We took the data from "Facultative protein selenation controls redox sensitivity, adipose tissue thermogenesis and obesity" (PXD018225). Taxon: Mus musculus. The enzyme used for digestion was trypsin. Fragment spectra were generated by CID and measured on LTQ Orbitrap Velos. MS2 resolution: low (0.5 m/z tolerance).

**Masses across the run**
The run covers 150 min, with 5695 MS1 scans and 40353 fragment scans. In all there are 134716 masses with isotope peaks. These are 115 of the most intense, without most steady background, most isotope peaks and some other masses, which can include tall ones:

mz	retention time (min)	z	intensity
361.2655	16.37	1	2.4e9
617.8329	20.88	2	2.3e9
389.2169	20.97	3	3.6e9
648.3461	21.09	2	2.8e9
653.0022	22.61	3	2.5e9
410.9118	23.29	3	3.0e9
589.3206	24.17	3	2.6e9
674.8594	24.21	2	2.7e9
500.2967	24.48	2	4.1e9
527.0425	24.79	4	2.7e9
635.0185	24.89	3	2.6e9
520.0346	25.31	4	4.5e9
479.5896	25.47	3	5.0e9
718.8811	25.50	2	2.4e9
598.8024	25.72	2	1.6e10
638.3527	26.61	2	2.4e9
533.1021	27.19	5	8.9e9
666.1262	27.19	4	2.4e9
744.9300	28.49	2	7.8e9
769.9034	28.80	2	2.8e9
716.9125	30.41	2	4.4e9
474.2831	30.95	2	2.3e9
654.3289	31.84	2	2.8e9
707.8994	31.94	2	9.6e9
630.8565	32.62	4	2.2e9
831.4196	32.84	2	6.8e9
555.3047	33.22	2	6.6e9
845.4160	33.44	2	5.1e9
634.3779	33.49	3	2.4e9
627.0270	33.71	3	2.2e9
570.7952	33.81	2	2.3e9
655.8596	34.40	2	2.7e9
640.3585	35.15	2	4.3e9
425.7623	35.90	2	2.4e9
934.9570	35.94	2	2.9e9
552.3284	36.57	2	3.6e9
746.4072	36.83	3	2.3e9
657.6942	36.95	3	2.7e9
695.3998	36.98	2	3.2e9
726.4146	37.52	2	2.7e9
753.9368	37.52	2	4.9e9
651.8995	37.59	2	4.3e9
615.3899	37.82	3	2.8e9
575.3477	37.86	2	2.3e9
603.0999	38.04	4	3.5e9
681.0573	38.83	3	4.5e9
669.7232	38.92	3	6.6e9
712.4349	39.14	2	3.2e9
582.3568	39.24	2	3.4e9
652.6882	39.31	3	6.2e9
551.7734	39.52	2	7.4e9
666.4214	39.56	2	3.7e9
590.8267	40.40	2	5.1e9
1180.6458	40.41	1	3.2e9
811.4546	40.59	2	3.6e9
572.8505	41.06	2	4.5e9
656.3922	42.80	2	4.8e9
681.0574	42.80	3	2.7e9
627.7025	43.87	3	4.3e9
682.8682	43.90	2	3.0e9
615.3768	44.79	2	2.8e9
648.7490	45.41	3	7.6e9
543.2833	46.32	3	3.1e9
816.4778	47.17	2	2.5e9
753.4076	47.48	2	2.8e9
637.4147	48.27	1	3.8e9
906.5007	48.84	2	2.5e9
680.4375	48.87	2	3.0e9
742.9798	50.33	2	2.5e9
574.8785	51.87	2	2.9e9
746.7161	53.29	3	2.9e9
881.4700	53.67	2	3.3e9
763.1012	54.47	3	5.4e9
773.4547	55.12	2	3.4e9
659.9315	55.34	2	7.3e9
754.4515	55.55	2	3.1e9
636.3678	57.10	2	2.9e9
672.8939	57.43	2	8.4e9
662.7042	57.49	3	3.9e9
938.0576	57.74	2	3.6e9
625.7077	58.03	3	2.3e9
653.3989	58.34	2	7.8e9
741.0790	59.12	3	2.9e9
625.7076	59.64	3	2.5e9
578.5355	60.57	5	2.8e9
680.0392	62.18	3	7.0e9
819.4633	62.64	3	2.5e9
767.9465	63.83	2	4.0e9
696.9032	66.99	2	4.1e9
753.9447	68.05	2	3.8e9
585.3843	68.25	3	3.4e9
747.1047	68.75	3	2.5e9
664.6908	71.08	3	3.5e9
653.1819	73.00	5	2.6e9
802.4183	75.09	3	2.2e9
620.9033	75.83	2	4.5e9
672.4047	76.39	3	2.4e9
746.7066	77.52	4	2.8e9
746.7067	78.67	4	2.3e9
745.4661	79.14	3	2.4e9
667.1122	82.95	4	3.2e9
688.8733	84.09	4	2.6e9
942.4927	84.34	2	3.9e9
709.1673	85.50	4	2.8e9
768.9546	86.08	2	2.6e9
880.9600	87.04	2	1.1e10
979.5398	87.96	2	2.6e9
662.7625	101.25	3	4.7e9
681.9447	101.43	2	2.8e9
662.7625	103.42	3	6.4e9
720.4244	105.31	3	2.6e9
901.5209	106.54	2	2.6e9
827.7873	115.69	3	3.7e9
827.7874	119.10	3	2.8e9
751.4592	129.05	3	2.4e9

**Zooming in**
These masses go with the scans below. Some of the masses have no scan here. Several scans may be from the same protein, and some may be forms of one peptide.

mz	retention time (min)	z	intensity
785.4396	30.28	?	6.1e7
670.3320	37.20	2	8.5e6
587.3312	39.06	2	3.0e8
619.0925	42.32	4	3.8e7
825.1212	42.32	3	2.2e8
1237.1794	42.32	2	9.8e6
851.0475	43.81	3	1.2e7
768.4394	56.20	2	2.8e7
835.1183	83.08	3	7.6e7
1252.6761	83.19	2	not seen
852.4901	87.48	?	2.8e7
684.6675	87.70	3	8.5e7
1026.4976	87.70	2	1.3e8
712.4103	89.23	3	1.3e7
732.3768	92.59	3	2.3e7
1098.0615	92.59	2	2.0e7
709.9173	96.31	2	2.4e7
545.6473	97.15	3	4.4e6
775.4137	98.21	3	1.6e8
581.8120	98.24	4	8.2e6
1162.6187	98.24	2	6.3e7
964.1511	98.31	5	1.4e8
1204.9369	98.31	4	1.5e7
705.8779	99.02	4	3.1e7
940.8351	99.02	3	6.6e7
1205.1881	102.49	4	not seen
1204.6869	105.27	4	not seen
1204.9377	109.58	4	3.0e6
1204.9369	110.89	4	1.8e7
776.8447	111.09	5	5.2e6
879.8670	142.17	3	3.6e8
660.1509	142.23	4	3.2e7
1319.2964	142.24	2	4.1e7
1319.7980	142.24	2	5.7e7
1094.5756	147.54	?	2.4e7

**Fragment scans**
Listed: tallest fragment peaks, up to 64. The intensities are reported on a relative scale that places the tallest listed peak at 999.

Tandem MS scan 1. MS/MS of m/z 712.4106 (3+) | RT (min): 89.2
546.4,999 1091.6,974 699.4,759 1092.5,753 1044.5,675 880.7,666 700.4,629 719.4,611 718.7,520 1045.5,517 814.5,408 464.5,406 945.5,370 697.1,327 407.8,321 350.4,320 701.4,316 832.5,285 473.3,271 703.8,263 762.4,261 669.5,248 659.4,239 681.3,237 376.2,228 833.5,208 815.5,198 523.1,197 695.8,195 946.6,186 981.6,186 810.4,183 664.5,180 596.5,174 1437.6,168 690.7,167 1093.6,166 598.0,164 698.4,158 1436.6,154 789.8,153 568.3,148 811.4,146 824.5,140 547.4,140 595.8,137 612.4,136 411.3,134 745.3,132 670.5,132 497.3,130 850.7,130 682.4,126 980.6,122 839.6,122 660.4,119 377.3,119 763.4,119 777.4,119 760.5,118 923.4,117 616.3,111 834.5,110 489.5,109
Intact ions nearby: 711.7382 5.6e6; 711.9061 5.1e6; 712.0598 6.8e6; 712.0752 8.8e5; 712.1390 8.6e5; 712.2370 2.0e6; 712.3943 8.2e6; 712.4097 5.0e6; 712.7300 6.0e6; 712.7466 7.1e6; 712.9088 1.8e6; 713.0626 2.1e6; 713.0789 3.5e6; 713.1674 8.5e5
Peaks accounted for:
ion	m/z
y4	497.3
y5	568.3
y6	681.3
y7	810.4
y8	923.4
y10	1091.6
y10^2	546.4
y11^2	595.8
y13^2	695.8
y13^3	464.5
y14^2	760.5
b4	616.3
b5	745.3
b6	832.5
b7	945.5
b8	1044.5
b6-H2O	814.5
b10-H2O^2	598.0
y6+i	682.4
b6-H2O+i	815.5
b7+i	946.6
b8+i	1045.5
y10+i	1092.5
Interpretation: [TMT6plex]-ISSVQ[Deamidated]SIVPALEIANAHR
Est. probability: 0.99
Not ruled out: nothing close
From: 60 kDa heat shock protein, mitochondrial (Hspd1, P63038)

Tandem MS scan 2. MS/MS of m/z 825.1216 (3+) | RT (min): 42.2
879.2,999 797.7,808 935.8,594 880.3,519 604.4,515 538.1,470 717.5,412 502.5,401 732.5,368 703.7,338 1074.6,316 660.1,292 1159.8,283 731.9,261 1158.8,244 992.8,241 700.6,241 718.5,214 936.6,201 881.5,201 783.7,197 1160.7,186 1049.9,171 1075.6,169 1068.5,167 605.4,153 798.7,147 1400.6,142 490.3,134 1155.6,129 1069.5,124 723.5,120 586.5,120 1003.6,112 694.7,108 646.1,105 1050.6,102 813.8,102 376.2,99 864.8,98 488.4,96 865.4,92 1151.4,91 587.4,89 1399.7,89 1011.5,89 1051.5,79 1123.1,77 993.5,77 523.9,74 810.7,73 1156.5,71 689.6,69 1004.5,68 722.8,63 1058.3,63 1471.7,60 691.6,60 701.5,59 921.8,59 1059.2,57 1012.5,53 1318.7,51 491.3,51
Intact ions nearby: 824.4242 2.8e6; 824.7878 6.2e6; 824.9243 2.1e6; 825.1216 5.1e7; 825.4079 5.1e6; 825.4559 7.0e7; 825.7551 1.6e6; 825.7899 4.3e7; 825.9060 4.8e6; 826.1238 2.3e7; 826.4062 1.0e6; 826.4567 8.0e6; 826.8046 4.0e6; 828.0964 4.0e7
Peaks accounted for:
ion	m/z
y1	376.2
y2	490.3
y3	604.4
y4	717.5
y6	1011.5
y7	1068.5
y8	1155.6
y10	1399.7
y10^2	700.6
y15^2	1058.3
b5	1003.6
b5^2	502.5
b6	1074.6
b6^2	538.1
b7^2	586.5
b8	1318.7
b8^2	660.1
b9^2	703.7
b10^2	731.9
b11^2	797.7
b13^2	935.8
b14^2	992.8
y6-H2O	993.5
y7-H2O	1050.6
y10-H2O^2	691.6
b10-H2O^2	722.8
b12^2 or y14^2	879.2
y2+i	491.3
y3+i	605.4
y4+i	718.5
b5+i	1004.5
y6+i	1012.5
y7+i	1069.5
b6+i	1075.6
y8+i	1156.5
Interpretation: [TMT6plex]-EK[TMT6plex]GTEAPFSGMYLNNK[TMT6plex]
Est. probability: 0.99
Not ruled out: nothing close
From: Methionine-R-sulfoxide reductase B2, mitochondrial (Msrb2, Q78J03)

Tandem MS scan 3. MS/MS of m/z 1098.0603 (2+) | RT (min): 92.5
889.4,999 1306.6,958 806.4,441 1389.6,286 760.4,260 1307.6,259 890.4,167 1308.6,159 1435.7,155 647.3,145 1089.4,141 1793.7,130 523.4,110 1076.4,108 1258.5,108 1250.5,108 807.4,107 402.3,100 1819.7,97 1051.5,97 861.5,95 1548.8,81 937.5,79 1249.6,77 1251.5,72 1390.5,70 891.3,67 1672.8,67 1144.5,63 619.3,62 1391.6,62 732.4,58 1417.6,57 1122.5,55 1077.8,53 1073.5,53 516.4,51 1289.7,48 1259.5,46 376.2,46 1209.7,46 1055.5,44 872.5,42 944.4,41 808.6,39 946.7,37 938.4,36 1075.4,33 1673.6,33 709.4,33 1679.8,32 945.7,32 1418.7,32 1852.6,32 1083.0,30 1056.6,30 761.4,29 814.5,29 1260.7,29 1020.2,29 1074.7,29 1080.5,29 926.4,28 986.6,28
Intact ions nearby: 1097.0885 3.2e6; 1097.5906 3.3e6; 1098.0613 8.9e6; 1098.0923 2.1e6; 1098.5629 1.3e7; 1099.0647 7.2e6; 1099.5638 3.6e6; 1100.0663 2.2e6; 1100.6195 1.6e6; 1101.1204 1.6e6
Peaks accounted for:
ion	m/z
y1	376.2
y2	523.4
y3	709.4
y4	806.4
y5	937.5
y6	1051.5
y7	1122.5
y8	1209.7
y9	1306.6
y10	1435.7
y11	1548.8
y12	1679.8
y13	1793.7
b2	402.3
b3	516.4
b4	647.3
b5	760.4
b6	889.4
b7	986.6
b8	1073.5
b9	1144.5
b10	1258.5
b11	1389.6
b13	1672.8
b14	1819.7
y9-NH3	1289.7
y10-H2O	1417.6
b6-NH3	872.5
b8-H2O	1055.5
a4	619.3
a5	732.4
a6	861.5
b5+i	761.4
y4+i	807.4
b6+i	890.4
y5+i	938.4
b8-H2O+i	1056.6
b10+i	1259.5
y9+i	1307.6
b11+i	1390.5
b13+i	1673.6
Interpretation: [TMT6plex]-GDNMLEPSANMPWFK[TMT6plex]
Est. probability: 0.99
Not ruled out: nothing close
From: Elongation factor 1-alpha 1 (Eef1a1, P10126)

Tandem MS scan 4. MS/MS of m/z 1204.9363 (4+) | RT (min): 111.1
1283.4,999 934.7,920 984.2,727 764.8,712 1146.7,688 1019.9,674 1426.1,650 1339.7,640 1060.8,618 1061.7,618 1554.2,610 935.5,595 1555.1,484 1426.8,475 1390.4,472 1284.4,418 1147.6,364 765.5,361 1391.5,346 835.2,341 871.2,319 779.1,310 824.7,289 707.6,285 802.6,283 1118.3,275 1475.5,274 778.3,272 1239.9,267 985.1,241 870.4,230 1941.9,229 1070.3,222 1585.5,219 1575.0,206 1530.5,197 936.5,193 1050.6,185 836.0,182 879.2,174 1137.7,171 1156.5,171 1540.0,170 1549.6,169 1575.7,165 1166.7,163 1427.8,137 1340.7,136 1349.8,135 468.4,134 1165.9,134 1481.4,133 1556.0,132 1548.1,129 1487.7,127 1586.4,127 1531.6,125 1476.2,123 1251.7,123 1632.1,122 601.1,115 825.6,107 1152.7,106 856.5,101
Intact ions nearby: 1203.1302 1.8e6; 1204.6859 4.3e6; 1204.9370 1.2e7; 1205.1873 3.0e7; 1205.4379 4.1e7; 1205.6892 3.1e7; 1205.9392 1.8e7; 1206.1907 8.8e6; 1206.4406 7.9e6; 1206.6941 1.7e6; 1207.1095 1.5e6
Peaks accounted for:
ion	m/z
y4^2	468.4
y5	1050.6
y6	1137.7
y11^2	824.7
y13^2	1060.8
y15^2	1146.7
y17^2	1239.9
y18^2	1283.4
y19^2	1339.7
y20^2	1390.4
y21^2	1426.1
y22^2	1475.5
y24^2	1575.0
b3	802.6
b7^2	601.1
b9	1426.8
b10^2	778.3
b11^2	835.2
b12^2	870.4
b13^2	934.7
b15^2	1019.9
b16^2	1070.3
b24^2	1585.5
b31^2	1941.9
y23-H2O^2	1530.5
b14^2 or y22^3	984.2
y14^2 or b17-NH3^2	1118.3
b34^3 or y34-H2O^3	1481.4
b9+i	1427.8
Interpretation: [TMT6plex]-QSK[TMT6plex]PVTTPEEIAQVATISAN[Deamidated]GDK[TMT6plex]DIGNIISDAMK[TMT6plex]K[TMT6plex]
Est. probability: 0.90
Not ruled out: nothing close
From: 60 kDa heat shock protein, mitochondrial (Hspd1, P63038)

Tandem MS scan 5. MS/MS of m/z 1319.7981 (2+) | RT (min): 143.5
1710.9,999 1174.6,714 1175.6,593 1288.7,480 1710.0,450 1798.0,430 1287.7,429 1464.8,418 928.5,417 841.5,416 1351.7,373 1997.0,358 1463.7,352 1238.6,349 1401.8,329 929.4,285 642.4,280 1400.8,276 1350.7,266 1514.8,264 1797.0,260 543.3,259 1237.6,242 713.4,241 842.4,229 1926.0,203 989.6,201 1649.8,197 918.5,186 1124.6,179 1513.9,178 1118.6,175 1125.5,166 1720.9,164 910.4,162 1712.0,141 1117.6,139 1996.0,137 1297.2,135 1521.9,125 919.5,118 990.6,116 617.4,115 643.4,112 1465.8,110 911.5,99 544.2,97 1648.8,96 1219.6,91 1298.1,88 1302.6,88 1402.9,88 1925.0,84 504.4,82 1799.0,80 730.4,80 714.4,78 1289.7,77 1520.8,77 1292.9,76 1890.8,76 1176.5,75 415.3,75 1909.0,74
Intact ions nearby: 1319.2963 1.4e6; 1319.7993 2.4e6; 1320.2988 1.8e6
Peaks accounted for:
ion	m/z
y2	504.4
y3	617.4
y4	730.4
y6	918.5
y7	989.6
y9	1117.6
y10	1174.6
y11	1287.7
y12	1400.8
y13	1513.9
y15	1710.0
y16	1797.0
y17	1925.0
y18	1996.0
b2	415.3
b3	543.3
b4	642.4
b5	713.4
b6	841.5
b7	928.5
b9	1124.6
b10	1237.6
b11	1350.7
b12	1463.7
b13	1520.8
b15	1648.8
b7-H2O	910.4
b10-H2O	1219.6
b18-NH3	1890.8
b3+i	544.2
b4+i	643.4
b5+i	714.4
b6+i	842.4
y6+i	919.5
b7+i	929.4
y7+i	990.6
y10+i	1175.6
Interpretation: [TMT6plex]-NAQVAQSPVLLLGGAASTLLQK[TMT6plex] isolated at M+1
Est. probability: 0.98
Not ruled out: nothing close
From: 2-hydroxyacyl-CoA lyase 2 (Ilvbl, Q8BU33)

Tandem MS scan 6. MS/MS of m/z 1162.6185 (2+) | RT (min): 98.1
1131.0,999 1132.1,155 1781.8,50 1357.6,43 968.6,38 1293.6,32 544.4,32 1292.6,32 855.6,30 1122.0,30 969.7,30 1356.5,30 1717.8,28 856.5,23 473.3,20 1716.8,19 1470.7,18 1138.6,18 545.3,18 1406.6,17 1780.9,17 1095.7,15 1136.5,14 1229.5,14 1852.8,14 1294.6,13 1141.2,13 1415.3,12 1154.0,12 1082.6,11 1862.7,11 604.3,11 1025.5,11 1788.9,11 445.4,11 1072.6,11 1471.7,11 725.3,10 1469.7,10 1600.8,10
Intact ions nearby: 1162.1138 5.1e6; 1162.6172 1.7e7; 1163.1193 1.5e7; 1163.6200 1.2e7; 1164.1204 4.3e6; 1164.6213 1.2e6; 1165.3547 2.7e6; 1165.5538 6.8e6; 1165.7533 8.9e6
Peaks accounted for:
ion	m/z
y2	604.3
y7	1136.5
y9	1356.5
b2	473.3
b3	544.4
b6	855.6
b7	968.6
b8	1025.5
Interpretation: [TMT6plex]-GWAPTLIGYSM[Oxidation]QGLC[Nethylmaleimide]K[TMT6plex]
Est. probability: 0.90
Not ruled out: nothing close
From: Solute carrier family 25 member 3 (Slc25a3, Q8VEM8)

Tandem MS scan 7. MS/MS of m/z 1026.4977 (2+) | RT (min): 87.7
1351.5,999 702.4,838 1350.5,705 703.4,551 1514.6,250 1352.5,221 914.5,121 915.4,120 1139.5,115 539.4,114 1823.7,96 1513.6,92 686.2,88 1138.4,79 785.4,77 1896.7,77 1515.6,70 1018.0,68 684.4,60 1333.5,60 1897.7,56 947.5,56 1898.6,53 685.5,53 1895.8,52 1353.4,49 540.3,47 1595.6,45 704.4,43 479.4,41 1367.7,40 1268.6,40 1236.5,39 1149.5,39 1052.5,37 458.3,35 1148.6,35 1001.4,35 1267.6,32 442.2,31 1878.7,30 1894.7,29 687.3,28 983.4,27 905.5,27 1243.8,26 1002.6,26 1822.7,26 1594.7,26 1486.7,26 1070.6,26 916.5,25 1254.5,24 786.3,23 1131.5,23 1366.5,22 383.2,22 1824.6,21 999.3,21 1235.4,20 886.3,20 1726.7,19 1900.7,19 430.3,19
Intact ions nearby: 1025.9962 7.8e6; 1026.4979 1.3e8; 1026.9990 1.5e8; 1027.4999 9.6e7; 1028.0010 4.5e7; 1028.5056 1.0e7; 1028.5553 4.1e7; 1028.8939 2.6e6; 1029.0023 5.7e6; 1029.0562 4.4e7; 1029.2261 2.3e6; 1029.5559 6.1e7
Peaks accounted for:
ion	m/z
y4	442.2
y5	539.4
y6	702.4
y10	1138.4
y11	1267.6
y12	1366.5
y13	1594.7
b2	458.3
b3	686.2
b4	785.4
b5	914.5
b6	1001.4
b7	1148.6
b8	1235.4
b9	1350.5
b10	1513.6
b6-H2O	983.4
a2	430.3
y5+i	540.3
b3+i	687.3
b4+i	786.3
b6+i	1002.6
Interpretation: [TMT6plex]-PMC[Nethylmaleimide]VESFSDYPPLGR
Est. probability: 0.99
Not ruled out: nothing close
From: Elongation factor 1-alpha 1 (Eef1a1, P10126)

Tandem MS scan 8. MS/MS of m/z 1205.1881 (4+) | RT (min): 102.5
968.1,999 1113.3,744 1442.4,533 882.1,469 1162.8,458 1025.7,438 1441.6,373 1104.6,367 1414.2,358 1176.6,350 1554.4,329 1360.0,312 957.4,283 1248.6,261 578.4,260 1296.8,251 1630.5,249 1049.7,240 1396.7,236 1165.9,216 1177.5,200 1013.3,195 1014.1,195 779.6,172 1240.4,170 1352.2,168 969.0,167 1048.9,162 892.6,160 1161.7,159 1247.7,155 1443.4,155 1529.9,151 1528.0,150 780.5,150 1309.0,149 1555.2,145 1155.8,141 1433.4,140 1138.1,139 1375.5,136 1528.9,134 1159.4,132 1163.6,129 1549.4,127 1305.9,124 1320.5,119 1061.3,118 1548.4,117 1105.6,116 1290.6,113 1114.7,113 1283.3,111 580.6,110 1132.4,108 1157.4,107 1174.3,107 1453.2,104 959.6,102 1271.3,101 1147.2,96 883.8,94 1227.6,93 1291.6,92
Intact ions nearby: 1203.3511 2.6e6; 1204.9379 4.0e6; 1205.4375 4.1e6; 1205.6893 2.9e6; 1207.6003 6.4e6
Peaks accounted for:
ion	m/z
y3	578.4
y10	1290.6
y12^2	882.1
y14^2	968.1
y15^2	1025.7
y16^2	1061.3
y17^2	1104.6
y23^2	1396.7
y24^2	1453.2
y27^2	1630.5
b4^2	580.6
b8^2	779.6
b10^2	892.6
b11^2	957.4
b14^2	1113.3
b15^2	1162.8
b17^2	1248.6
b21^2	1441.6
b23^2	1528.0
b25^3	1176.6
b28^3	1271.3
b29^3	1309.0
b32^3	1414.2
b20-H2O^2 or b31^3	1375.5
y10+i	1291.6
Interpretation: [TMT6plex]-K[TMT6plex]QSK[TMT6plex]PVTTPEEIAQVATISAN[Deamidated]GDK[TMT6plex]DIGNIISDAMK[TMT6plex] isolated at M+1
Est. probability: 0.90
Not ruled out: nothing close
From: 60 kDa heat shock protein, mitochondrial (Hspd1, P63038)

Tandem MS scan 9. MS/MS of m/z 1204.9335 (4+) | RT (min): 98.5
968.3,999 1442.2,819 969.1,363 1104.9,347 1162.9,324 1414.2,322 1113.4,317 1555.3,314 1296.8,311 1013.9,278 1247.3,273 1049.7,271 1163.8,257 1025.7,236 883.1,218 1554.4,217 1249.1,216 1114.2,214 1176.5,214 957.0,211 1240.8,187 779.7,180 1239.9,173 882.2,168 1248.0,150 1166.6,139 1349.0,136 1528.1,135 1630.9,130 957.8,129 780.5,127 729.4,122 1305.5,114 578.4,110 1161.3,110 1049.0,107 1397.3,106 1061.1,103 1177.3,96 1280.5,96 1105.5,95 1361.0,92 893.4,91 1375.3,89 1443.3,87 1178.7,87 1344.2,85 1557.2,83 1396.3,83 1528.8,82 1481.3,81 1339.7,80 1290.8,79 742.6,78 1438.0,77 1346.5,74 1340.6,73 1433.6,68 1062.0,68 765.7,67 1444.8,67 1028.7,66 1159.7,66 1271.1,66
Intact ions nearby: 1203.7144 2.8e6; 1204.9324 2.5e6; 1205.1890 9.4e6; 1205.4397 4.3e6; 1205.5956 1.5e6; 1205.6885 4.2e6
Peaks accounted for:
ion	m/z
y3	578.4
y6	893.4
y10	1290.8
y12^2	882.2
y14^2	968.3
y15^2	1025.7
y16^2	1061.1
y17^2	1104.9
y18^2	1161.3
y20^2	1247.3
y21^2	1296.8
y22^2	1361.0
y23^2	1396.3
b8^2	779.7
b11^2	957.0
b12^2	1013.9
b14^2	1113.4
b15^2	1162.9
b17^2	1249.1
b18^2	1305.5
b19^2	1349.0
b21^2	1442.2
b23^2	1528.1
b25^3	1176.5
b28^3	1271.1
b30^3	1346.5
b32^3	1414.2
b34^3	1481.3
b13^2 or y26-H2O^3	1049.0
b17-H2O^2 or b5-NH3	1239.9
Interpretation: [TMT6plex]-K[TMT6plex]QSK[TMT6plex]PVTTPEEIAQVATISAN[Deamidated]GDK[TMT6plex]DIGNIISDAMK[TMT6plex]
Est. probability: 0.95
Not ruled out: nothing close
From: 60 kDa heat shock protein, mitochondrial (Hspd1, P63038)

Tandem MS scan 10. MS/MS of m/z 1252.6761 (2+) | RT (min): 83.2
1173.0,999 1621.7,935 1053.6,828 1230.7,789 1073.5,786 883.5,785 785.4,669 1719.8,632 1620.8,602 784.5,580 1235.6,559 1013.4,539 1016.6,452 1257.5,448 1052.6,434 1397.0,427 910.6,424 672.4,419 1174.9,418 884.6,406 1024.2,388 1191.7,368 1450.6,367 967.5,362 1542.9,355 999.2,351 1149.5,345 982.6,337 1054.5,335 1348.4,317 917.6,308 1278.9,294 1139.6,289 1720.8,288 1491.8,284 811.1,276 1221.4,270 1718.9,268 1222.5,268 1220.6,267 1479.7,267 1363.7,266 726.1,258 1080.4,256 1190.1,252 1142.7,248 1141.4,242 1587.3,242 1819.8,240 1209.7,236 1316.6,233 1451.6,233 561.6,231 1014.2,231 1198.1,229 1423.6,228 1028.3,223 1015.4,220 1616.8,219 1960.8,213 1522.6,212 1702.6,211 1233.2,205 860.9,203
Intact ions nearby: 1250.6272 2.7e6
Peaks accounted for:
ion	m/z
y7	784.5
y8	883.5
y9	982.6
y10	1053.6
y14	1491.8
y15	1719.8
y17	1960.8
y19^2	1073.5
b4	672.4
b5	785.4
b6	1013.4
b7	1142.7
b8	1257.5
b11	1522.6
b12	1621.7
b14	1819.8
b14^2	910.6
b15^2	967.5
b16^2	1024.2
b17^2	1080.4
a10	1423.6
b13^2 or y15^2	860.9
b13-H2O or y15-NH3	1702.6
y8+i	884.6
b6+i	1014.2
y10+i	1054.5
Interpretation: [TMT6plex]-EGQQLC[Nethylmaleimide]Q[Deamidated]DGHAVVVNILIGR
Est. probability: 0.85
Not ruled out: nothing close
From: 2-hydroxyacyl-CoA lyase 2 (Ilvbl, Q8BU33)

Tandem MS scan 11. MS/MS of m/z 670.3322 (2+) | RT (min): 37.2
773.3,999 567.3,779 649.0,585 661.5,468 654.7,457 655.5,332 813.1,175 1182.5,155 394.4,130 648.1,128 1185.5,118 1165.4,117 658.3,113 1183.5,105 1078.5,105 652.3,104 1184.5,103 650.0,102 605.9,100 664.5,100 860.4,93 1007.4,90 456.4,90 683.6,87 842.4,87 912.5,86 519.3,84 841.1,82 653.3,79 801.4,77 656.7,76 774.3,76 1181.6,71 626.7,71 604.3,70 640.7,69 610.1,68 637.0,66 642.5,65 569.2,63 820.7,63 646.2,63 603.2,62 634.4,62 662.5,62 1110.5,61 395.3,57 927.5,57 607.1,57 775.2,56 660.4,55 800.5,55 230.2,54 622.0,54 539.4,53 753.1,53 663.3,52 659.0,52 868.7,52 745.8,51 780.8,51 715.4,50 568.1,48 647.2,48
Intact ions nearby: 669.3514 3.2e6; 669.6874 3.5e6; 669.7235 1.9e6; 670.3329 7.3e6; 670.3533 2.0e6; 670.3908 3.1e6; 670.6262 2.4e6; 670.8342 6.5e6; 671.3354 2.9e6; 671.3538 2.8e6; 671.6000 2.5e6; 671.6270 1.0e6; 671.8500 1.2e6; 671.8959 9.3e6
Peaks accounted for:
ion	m/z
y5	567.3
b3	658.3
b4	773.3
b5	860.4
b6	1007.4
b7	1078.5
b8	1165.4
b5-H2O	842.4
precursor-H2O^2	661.5
y5+i	568.1
b4+i	774.3
Interpretation: [TMT6plex]-SC[Nethylmaleimide]LDSFASR
Est. probability: 0.99
Not ruled out: nothing close
From: Chaperone Ric-8A (Ric8a, Q3TIR3)

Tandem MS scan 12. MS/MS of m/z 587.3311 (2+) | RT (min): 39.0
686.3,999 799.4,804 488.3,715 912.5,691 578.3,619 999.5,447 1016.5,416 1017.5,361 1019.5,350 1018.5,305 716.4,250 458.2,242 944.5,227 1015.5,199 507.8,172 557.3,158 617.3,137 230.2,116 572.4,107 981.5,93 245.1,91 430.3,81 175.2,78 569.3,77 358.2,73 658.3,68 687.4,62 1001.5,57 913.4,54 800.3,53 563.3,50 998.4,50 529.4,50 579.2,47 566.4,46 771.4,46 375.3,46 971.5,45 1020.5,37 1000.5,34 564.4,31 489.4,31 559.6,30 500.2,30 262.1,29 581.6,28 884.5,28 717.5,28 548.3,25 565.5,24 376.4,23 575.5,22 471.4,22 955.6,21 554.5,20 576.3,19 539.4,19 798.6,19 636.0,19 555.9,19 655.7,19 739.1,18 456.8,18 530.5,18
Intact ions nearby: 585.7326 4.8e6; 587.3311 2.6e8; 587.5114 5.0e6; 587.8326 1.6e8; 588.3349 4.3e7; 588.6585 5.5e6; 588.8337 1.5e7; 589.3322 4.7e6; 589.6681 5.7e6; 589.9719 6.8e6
Peaks accounted for:
ion	m/z
y1	175.2
y2	262.1
y3	375.3
y4	488.3
y5	617.3
y6	716.4
b1	458.2
b2	557.3
b3	686.3
b4	799.4
b5	912.5
b6	999.5
y2-NH3	245.1
y3-NH3	358.2
y4-NH3	471.4
b6-H2O	981.5
a1	430.3
a2	529.4
a3	658.3
a4	771.4
a5	884.5
precursor-H2O^2	578.3
y4+i	489.4
b3+i	687.4
y6+i	717.5
b4+i	800.3
b5+i	913.4
b6+i	1000.5
Interpretation: [TMT6plex]-C[Nethylmaleimide]VEILSR
Est. probability: 0.99
Not ruled out: nothing close
From: 2-hydroxyacyl-CoA lyase 2 (Ilvbl, Q8BU33)

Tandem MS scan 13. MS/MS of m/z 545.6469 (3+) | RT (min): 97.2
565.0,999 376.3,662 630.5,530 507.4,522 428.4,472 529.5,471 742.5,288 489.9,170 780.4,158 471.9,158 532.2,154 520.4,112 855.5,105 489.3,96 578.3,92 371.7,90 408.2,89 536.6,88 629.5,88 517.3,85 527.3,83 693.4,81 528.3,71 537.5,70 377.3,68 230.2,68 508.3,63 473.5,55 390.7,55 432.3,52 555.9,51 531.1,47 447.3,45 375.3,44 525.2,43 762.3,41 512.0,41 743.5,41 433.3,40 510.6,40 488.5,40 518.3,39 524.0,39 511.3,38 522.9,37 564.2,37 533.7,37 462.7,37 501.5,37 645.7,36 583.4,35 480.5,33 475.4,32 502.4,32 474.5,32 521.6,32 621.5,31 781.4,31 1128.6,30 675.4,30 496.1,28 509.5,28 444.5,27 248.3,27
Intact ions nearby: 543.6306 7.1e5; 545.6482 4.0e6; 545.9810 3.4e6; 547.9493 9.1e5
Peaks accounted for:
ion	m/z
y1	376.3
y2	507.4
y3	578.3
y4	693.4
y5	780.4
y5^2	390.7
y6^2	447.3
b4	629.5
b5	742.5
b5^2	371.7
b6	855.5
b6^2	428.4
b7^2	471.9
b8^2	529.5
b9	1128.6
b9^2	565.0
b10^2	630.5
y2-H2O	489.3
y4-H2O	675.4
b8-H2O^2	520.4
y1+i	377.3
y2+i	508.3
b5+i	743.5
y5+i	781.4
Interpretation: [TMT6plex]-DIGNIISDAMK[TMT6plex]
Est. probability: 0.99
Not ruled out: nothing close
From: 60 kDa heat shock protein, mitochondrial (Hspd1, P63038)

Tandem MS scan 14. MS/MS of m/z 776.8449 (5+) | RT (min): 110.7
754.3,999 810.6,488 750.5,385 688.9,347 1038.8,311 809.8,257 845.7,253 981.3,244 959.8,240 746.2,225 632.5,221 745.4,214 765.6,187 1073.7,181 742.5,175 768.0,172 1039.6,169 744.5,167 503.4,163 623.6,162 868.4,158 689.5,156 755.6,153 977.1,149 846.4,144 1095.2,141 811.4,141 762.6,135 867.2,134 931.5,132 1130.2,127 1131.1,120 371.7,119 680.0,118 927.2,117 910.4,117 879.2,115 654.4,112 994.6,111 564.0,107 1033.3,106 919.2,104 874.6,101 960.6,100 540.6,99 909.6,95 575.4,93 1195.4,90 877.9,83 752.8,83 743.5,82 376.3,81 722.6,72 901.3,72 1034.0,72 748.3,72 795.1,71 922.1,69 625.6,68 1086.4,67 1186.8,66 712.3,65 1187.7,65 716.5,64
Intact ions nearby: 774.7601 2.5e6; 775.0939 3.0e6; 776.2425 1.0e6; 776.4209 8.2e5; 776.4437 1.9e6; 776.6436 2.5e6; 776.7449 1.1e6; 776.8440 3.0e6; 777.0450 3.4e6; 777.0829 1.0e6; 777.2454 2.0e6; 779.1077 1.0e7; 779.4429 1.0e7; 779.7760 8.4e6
Peaks accounted for:
ion	m/z
y4	742.5
y14^2	981.3
y15^2	1038.8
y16^2	1095.2
y18^2	1195.4
b4	846.4
b9^2	632.5
b10^2	688.9
b13^2	845.7
b15^2	959.8
b16^2	1073.7
b17^2	1130.2
y17^3 or y11^2	754.3
y4+i	743.5
Interpretation: [TMT6plex]-K[TMT6plex]DGSASGTTLLEALDC[Nethylmaleimide]ILPPTRPTDK[TMT6plex]PLR isolated at M+2
Est. probability: 0.90
Not ruled out: nothing close
From: Elongation factor 1-alpha 1 (Eef1a1, P10126)

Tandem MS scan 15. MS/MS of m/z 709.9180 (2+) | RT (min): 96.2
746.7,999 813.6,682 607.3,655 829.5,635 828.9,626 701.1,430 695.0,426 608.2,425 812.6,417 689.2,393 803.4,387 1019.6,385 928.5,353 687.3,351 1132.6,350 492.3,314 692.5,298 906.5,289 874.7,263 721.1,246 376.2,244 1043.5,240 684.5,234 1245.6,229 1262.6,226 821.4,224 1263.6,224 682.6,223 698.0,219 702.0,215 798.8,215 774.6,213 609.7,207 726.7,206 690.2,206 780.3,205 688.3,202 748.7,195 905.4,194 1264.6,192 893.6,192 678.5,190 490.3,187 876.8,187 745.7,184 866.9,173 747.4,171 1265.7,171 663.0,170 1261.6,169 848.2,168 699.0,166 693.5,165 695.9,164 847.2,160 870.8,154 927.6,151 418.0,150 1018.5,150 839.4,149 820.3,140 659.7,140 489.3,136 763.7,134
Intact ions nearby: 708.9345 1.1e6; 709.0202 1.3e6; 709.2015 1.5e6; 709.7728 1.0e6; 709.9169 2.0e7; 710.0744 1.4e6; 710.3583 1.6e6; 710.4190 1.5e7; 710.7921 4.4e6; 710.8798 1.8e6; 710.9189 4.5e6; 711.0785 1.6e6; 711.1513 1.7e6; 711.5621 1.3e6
Peaks accounted for:
ion	m/z
y7	812.6
y8	927.6
b2	492.3
b3	607.3
b6	905.4
b7	1018.5
precursor-H2O^2	701.1
Interpretation: [TMT6plex]-FDDNLAILLR
Est. probability: 0.90
Not ruled out: nothing close
From: Three-prime repair exonuclease 1 (Trex1, Q91XB0)

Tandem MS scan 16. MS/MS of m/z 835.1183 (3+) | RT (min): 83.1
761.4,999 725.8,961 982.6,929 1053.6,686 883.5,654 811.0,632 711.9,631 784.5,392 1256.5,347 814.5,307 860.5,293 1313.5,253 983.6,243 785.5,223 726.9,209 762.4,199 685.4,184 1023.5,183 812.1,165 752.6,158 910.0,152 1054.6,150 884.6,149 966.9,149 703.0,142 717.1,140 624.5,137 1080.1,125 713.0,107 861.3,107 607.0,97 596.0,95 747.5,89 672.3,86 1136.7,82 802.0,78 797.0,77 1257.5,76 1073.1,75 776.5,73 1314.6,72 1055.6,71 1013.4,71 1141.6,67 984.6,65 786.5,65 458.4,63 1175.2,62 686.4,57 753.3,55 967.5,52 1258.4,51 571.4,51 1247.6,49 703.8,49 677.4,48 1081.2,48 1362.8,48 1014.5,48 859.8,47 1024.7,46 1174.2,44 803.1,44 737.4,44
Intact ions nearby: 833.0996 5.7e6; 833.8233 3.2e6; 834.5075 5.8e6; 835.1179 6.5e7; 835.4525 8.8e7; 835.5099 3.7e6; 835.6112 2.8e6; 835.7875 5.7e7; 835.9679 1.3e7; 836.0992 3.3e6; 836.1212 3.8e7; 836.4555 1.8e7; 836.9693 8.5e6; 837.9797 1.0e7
Relative to scan 10, this peptide measures about 1.00 Da lighter. The peaks in common include that scan's b4, b6, b17^2, y7, y8, y9, y10 and y19^2.
Peaks accounted for:
ion	m/z
y4	458.4
y5	571.4
y6	685.4
y7	784.5
y8	883.5
y9	982.6
y10	1053.6
y11^2	596.0
y12	1247.6
y12^2	624.5
y13	1362.8
y19^2	1073.1
b4	672.3
b6	1013.4
b7	1141.6
b8	1256.5
b9	1313.5
b10^2	725.8
b11^2	761.4
b12^2	811.0
b14^2	910.0
b15^2	966.9
b16^2	1023.5
b17^2	1080.1
b18^2	1136.7
y6+i	686.4
y8+i	884.6
y9+i	983.6
y10+i	1054.6
b8+i	1257.5
b9+i	1314.6
Interpretation: [TMT6plex]-EGQQLC[Nethylmaleimide]QDGHAVVVNILIGR
Est. probability: 0.99
Not ruled out: nothing close
From: 2-hydroxyacyl-CoA lyase 2 (Ilvbl, Q8BU33)

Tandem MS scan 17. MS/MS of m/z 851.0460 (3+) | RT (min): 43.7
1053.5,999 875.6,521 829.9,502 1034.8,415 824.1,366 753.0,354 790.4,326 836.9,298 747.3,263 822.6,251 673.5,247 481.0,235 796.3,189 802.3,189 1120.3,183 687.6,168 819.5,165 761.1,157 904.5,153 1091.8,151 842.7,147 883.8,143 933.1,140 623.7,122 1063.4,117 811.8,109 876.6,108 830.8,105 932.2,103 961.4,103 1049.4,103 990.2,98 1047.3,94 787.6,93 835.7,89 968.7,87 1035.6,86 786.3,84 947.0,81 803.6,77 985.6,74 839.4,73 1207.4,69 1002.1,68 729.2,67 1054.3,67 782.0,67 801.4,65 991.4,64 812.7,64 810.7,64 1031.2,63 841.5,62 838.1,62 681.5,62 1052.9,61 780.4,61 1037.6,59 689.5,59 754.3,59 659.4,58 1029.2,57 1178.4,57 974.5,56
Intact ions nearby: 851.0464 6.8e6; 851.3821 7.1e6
Peaks accounted for:
ion	m/z
y9	802.3
y11	990.2
y12	1047.3
y13	1178.4
b4^2	481.0
b7^2	623.7
b9^2	687.6
b10^2	753.0
b13^2	875.6
b16^2	961.4
b17^2	1034.8
b18^2	1063.4
b19^2	1091.8
b20^2	1120.3
Interpretation: [TMT6plex]-EEK[TMT6plex]DPGMGAMGGMGGGM[Oxidation]GGGM[Oxidation]F
Est. probability: 0.55
Not ruled out: [TMT6plex]-EEK[TMT6plex]DPGMGAMGGM[Oxidation]GGGMGGGM[Oxidation]F [0.30]; [TMT6plex]-EEK[TMT6plex]DPGMGAM[Oxidation]GGMGGGMGGGM[Oxidation]F [0.10]
The site of the modification is ambiguous.
From: 60 kDa heat shock protein, mitochondrial (Hspd1, P63038)

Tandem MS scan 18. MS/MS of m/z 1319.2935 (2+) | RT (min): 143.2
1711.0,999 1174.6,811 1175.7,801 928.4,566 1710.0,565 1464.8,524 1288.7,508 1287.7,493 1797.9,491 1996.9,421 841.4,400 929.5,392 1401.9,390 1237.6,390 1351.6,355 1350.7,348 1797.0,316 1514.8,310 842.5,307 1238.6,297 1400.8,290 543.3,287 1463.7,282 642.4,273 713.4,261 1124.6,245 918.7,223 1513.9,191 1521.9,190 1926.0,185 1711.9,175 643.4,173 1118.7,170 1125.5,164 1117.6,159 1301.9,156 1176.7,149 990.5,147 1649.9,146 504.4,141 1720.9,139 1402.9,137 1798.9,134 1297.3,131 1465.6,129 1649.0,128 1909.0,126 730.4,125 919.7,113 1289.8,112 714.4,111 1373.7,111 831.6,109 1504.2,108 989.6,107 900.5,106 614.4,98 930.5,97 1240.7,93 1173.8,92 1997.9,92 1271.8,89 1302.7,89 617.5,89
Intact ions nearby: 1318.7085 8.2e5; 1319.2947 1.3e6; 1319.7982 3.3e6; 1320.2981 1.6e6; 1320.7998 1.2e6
Peaks accounted for:
ion	m/z
y2	504.4
y3	617.5
y4	730.4
y5	831.6
y6	918.7
y7	989.6
y9	1117.6
y10	1174.6
y11	1287.7
y12	1400.8
y13	1513.9
y15	1710.0
y16	1797.0
b3	543.3
b4	642.4
b6	841.4
b7	928.4
b9	1124.6
b10	1237.6
b11	1350.7
b12	1463.7
b15	1649.0
b5 or y4-NH3	713.4
y6-H2O or a7	900.5
y6+i	919.7
b7+i	929.5
b9+i	1125.5
b10+i	1238.6
b11+i	1351.6
b15+i	1649.9
Interpretation: [TMT6plex]-NAQVAQSPVLLLGGAASTLLQK[TMT6plex]
Est. probability: 0.99
Not ruled out: nothing close
From: 2-hydroxyacyl-CoA lyase 2 (Ilvbl, Q8BU33)

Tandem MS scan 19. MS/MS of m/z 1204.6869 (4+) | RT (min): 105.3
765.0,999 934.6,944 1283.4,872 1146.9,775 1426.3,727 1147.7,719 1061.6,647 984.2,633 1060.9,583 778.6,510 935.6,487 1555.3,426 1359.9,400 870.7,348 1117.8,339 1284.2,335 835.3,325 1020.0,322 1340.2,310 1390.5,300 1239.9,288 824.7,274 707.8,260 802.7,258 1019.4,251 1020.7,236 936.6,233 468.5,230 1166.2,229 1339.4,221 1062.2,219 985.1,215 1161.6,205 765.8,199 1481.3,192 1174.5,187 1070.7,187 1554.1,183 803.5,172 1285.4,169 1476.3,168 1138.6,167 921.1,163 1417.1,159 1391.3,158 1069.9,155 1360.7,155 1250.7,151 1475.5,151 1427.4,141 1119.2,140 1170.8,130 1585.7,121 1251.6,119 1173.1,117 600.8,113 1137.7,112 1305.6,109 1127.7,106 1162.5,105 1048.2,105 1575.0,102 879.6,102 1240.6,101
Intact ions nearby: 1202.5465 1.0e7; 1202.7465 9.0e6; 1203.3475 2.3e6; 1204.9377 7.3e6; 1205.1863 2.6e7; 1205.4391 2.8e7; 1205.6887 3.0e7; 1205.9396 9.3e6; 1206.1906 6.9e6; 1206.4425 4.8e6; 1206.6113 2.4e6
Compared with scan 4, the neutral mass is about 1.00 Da lighter. Recurring here: scan 4's b13^2, b15^2, y4^2, y6, y11^2, y13^2, y15^2 and y19^2.
Peaks accounted for:
ion	m/z
y4^2	468.5
y6	1137.7
y7	1250.7
y11^2	824.7
y13^2	1060.9
y15^2	1146.9
y19^2	1339.4
b3	802.7
b7^2	600.8
b10^2	778.6
b11^2	835.3
b12^2	870.7
b13^2	934.6
b14^2	984.2
b15^2	1020.0
b17-H2O^2	1117.8
b3+i	803.5
y7+i	1251.6
Interpretation: [TMT6plex]-QSK[TMT6plex]PVTTPEEIAQVATISANGDK[TMT6plex]DIGNIISDAMK[TMT6plex]K[TMT6plex]
Est. probability: 0.99
Not ruled out: nothing close
From: 60 kDa heat shock protein, mitochondrial (Hspd1, P63038)

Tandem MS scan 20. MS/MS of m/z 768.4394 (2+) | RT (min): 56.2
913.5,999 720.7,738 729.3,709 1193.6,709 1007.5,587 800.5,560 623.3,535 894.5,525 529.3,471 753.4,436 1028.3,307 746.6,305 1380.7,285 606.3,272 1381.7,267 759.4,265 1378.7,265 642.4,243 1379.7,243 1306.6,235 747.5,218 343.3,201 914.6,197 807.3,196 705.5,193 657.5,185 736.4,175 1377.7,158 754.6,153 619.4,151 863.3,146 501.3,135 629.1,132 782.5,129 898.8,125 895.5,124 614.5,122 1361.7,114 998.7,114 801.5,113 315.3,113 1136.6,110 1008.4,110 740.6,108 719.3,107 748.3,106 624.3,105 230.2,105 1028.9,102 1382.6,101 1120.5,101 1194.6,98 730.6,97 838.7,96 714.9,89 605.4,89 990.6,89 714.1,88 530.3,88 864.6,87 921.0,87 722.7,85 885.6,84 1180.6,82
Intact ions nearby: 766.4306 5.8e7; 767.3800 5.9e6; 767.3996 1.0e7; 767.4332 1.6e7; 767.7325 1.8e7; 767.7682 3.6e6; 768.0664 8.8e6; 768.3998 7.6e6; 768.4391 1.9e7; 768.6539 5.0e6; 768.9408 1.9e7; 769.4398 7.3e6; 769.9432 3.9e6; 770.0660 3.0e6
Peaks accounted for:
ion	m/z
y5	623.3
y6	736.4
y7	807.3
y8	894.5
y9	1007.5
y10	1136.6
y11	1193.6
b1	343.3
b3	529.3
b4	642.4
b5	729.3
b6	800.5
b7	913.5
b11	1361.7
y5-NH3	606.3
y6-NH3	719.3
y9-NH3	990.6
b6-H2O	782.5
b10-H2O	1180.6
a1	315.3
a3	501.3
a4	614.5
precursor-H2O^2	759.4
b3+i	530.3
b6+i	801.5
b7+i	914.6
y9+i	1008.4
y11+i	1194.6
Interpretation: [TMT6plex]-LGELSALPSTYR
Est. probability: 0.99
Not ruled out: nothing close
From: Telomerase protein component 1 (Tep1, P97499)

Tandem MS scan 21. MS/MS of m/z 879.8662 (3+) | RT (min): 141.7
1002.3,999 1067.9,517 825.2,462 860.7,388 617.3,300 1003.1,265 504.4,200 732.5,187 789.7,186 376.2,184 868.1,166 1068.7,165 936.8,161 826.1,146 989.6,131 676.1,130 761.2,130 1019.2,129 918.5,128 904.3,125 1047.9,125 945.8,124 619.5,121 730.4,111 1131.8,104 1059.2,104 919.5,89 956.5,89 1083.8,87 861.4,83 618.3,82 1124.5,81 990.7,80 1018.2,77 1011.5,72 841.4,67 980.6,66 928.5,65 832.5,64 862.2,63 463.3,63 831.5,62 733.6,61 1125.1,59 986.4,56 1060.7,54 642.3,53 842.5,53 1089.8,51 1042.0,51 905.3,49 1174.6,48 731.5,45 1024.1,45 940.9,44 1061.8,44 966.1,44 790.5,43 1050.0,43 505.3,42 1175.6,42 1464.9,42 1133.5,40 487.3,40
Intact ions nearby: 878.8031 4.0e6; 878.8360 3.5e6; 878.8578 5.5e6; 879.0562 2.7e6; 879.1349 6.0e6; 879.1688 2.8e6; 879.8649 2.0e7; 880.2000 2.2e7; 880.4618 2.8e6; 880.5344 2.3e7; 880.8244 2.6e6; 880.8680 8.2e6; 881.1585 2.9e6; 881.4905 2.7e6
Same neutral mass as scan 18, in a different charge state, but 2 min earlier. The peaks in common include that scan's b9, y2, y3, y4, y5, y6, y7 and y10.
Peaks accounted for:
ion	m/z
y1	376.2
y2	504.4
y3	617.3
y4	730.4
y5	831.5
y6	918.5
y7	989.6
y8	1060.7
y10	1174.6
y19^2	1047.9
b4	642.3
b6	841.4
b7	928.5
b9	1124.5
b10^2	619.5
b11^2	676.1
b12^2	732.5
b13^2	761.2
b14^2	789.7
b15^2	825.2
b16^2	860.7
b17^2	904.3
b20^2	1067.9
b21^2	1131.8
y2-NH3	487.3
b18-H2O^2	945.8
b19-H2O^2	1002.3
y2+i	505.3
y3+i	618.3
y4+i	731.5
y6+i	919.5
y7+i	990.7
y8+i	1061.8
y10+i	1175.6
Interpretation: [TMT6plex]-NAQVAQSPVLLLGGAASTLLQK[TMT6plex]
Est. probability: 0.99
Not ruled out: nothing close
From: 2-hydroxyacyl-CoA lyase 2 (Ilvbl, Q8BU33)

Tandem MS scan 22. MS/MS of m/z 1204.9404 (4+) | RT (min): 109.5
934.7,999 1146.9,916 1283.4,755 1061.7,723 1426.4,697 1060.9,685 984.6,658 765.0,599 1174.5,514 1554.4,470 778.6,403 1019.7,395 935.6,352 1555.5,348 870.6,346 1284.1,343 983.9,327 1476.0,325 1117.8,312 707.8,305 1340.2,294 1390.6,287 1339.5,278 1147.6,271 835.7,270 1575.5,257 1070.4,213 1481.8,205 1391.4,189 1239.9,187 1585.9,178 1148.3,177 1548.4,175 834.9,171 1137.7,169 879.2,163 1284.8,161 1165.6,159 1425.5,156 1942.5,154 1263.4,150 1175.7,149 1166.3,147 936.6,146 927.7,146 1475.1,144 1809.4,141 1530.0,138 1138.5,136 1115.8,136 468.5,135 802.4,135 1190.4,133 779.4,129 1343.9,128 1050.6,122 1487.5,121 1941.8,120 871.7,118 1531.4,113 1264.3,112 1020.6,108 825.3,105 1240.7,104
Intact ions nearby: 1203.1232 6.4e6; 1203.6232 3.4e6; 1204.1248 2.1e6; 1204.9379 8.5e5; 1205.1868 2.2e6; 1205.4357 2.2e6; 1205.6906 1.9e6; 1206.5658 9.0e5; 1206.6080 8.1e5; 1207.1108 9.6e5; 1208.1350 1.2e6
Same precursor as scan 4, but 2 min earlier. The peaks in common include scan 4's b13^2, b15^2, b16^2, b31^2, y18^2, y19^2, y20^2 and y22^2.
Peaks accounted for:
ion	m/z
y18^2	1283.4
y19^2	1339.5
y20^2	1390.6
y21^2	1425.5
y22^2	1475.1
y28^2	1809.4
b3	802.4
b9	1426.4
b10^2	778.6
b11^2	834.9
b12^2	870.6
b13^2	934.7
b15^2	1019.7
b16^2	1070.4
b20^2	1263.4
b31^2	1941.8
b14^2 or y22^3	983.9
y17^2 or y29^3	1239.9
Interpretation: [TMT6plex]-QSK[TMT6plex]PVTTPEEIAQVATISAN[Deamidated]GDK[TMT6plex]DIGNIISDAMK[TMT6plex]K[TMT6plex]
Est. probability: 0.60
Not ruled out: [TMT6plex]-QSK[TMT6plex]PVTTPEEIAQVATISANGDK[TMT6plex]DIGNIISDAMK[TMT6plex]K[TMT6plex] isolated at M+1 [0.25]; [TMT6plex]-QSK[TMT6plex]PVTTPEEIAQVATISANGDK[TMT6plex]DIGN[Deamidated]IISDAMK[TMT6plex]K[TMT6plex] [0.05]
From: 60 kDa heat shock protein, mitochondrial (Hspd1, P63038)

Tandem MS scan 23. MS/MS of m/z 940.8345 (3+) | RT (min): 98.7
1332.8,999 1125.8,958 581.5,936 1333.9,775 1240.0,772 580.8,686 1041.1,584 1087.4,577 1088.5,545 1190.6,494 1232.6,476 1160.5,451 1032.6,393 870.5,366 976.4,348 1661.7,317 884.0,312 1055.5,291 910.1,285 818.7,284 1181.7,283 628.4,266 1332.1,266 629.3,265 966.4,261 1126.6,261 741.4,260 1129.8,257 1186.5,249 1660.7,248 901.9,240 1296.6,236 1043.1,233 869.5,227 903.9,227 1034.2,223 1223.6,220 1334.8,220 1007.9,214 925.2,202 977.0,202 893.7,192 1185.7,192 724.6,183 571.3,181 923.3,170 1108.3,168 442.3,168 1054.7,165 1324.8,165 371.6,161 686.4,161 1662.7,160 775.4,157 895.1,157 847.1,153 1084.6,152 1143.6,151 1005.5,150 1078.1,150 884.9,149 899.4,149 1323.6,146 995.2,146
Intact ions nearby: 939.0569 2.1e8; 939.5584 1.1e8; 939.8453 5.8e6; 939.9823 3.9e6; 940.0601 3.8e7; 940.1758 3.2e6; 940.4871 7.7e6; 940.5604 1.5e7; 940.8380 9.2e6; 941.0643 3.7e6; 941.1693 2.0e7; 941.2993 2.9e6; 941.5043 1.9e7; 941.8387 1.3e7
Peaks accounted for:
ion	m/z
y7	1160.5
y7^2	580.8
y11^2	818.7
y12^2	884.0
y14^2	976.4
y17^2	1125.8
y19^2	1240.0
b2	442.3
b3	571.3
b4	628.4
b5	741.4
b6	869.5
b8	1054.7
b9	1185.7
b10^2	686.4
b13	1660.7
y7-NH3	1143.6
b13+i	1661.7
Interpretation: [TMT6plex]-LVEGLQGQMWSSDWAEELRK[TMT6plex]
Est. probability: 0.99
Not ruled out: nothing close
From: 2-hydroxyacyl-CoA lyase 2 (Ilvbl, Q8BU33)

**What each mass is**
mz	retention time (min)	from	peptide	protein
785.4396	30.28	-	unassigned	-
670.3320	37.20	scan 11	[TMT6plex]-SC[Nethylmaleimide]LDSFASR	Ric8a
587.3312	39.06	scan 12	[TMT6plex]-C[Nethylmaleimide]VEILSR	Ilvbl
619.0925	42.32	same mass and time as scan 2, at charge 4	[TMT6plex]-EK[TMT6plex]GTEAPFSGMYLNNK[TMT6plex]	Msrb2
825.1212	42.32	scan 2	[TMT6plex]-EK[TMT6plex]GTEAPFSGMYLNNK[TMT6plex]	Msrb2
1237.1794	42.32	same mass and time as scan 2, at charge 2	[TMT6plex]-EK[TMT6plex]GTEAPFSGMYLNNK[TMT6plex]	Msrb2
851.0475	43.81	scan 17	[TMT6plex]-EEK[TMT6plex]DPGMGAMGGMGGGM[Oxidation]GGGM[Oxidation]F (site uncertain)	Hspd1
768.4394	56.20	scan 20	[TMT6plex]-LGELSALPSTYR	Tep1
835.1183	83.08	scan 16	[TMT6plex]-EGQQLC[Nethylmaleimide]QDGHAVVVNILIGR	Ilvbl
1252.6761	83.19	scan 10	[TMT6plex]-EGQQLC[Nethylmaleimide]Q[Deamidated]DGHAVVVNILIGR	Ilvbl
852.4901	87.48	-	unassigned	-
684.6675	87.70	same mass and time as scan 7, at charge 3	[TMT6plex]-PMC[Nethylmaleimide]VESFSDYPPLGR	Eef1a1
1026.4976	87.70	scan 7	[TMT6plex]-PMC[Nethylmaleimide]VESFSDYPPLGR	Eef1a1
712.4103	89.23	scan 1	[TMT6plex]-ISSVQ[Deamidated]SIVPALEIANAHR	Hspd1
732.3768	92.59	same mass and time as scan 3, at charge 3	[TMT6plex]-GDNMLEPSANMPWFK[TMT6plex]	Eef1a1
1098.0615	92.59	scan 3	[TMT6plex]-GDNMLEPSANMPWFK[TMT6plex]	Eef1a1
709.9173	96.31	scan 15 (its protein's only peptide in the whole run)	[TMT6plex]-FDDNLAILLR	Trex1 (rests on one peptide)
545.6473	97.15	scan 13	[TMT6plex]-DIGNIISDAMK[TMT6plex]	Hspd1
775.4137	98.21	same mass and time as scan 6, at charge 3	[TMT6plex]-GWAPTLIGYSM[Oxidation]QGLC[Nethylmaleimide]K[TMT6plex]	Slc25a3
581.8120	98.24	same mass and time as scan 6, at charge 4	[TMT6plex]-GWAPTLIGYSM[Oxidation]QGLC[Nethylmaleimide]K[TMT6plex]	Slc25a3
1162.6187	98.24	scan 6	[TMT6plex]-GWAPTLIGYSM[Oxidation]QGLC[Nethylmaleimide]K[TMT6plex]	Slc25a3
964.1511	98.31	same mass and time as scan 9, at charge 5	[TMT6plex]-K[TMT6plex]QSK[TMT6plex]PVTTPEEIAQVATISAN[Deamidated]GDK[TMT6plex]DIGNIISDAMK[TMT6plex]	Hspd1
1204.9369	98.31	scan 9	[TMT6plex]-K[TMT6plex]QSK[TMT6plex]PVTTPEEIAQVATISAN[Deamidated]GDK[TMT6plex]DIGNIISDAMK[TMT6plex]	Hspd1
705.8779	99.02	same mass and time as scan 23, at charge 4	[TMT6plex]-LVEGLQGQMWSSDWAEELRK[TMT6plex]	Ilvbl
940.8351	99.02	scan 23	[TMT6plex]-LVEGLQGQMWSSDWAEELRK[TMT6plex]	Ilvbl
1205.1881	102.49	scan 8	[TMT6plex]-K[TMT6plex]QSK[TMT6plex]PVTTPEEIAQVATISAN[Deamidated]GDK[TMT6plex]DIGNIISDAMK[TMT6plex] isolated at M+1	Hspd1
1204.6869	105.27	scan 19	[TMT6plex]-QSK[TMT6plex]PVTTPEEIAQVATISANGDK[TMT6plex]DIGNIISDAMK[TMT6plex]K[TMT6plex]	Hspd1
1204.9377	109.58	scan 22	[TMT6plex]-QSK[TMT6plex]PVTTPEEIAQVATISAN[Deamidated]GDK[TMT6plex]DIGNIISDAMK[TMT6plex]K[TMT6plex] (modification uncertain)	Hspd1
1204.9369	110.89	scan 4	[TMT6plex]-QSK[TMT6plex]PVTTPEEIAQVATISAN[Deamidated]GDK[TMT6plex]DIGNIISDAMK[TMT6plex]K[TMT6plex]	Hspd1
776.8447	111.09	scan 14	[TMT6plex]-K[TMT6plex]DGSASGTTLLEALDC[Nethylmaleimide]ILPPTRPTDK[TMT6plex]PLR isolated at M+2	Eef1a1
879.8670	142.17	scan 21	[TMT6plex]-NAQVAQSPVLLLGGAASTLLQK[TMT6plex]	Ilvbl
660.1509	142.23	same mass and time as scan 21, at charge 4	[TMT6plex]-NAQVAQSPVLLLGGAASTLLQK[TMT6plex]	Ilvbl
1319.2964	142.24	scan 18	[TMT6plex]-NAQVAQSPVLLLGGAASTLLQK[TMT6plex]	Ilvbl
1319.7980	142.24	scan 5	[TMT6plex]-NAQVAQSPVLLLGGAASTLLQK[TMT6plex] isolated at M+1	Ilvbl
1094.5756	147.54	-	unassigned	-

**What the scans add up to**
- Scans 1, 4, 8, 9, 13, 17, 19 and 22: 5 peptides of 60 kDa heat shock protein, mitochondrial (Hspd1, P63038). These scans cover residues 157-192, 251-268 and 552-573 of its 573 residues.
- Scans 3, 7 and 14: 3 peptides of Elongation factor 1-alpha 1 (Eef1a1, P10126). These scans cover residues 198-212, 219-247 and 409-423 of its 462 residues.
- Scans 5, 10, 12, 16, 18, 21 and 23: 4 peptides of 2-hydroxyacyl-CoA lyase 2 (Ilvbl, Q8BU33). These scans cover residues 135-156, 276-282, 405-424 and 603-622 of its 632 residues.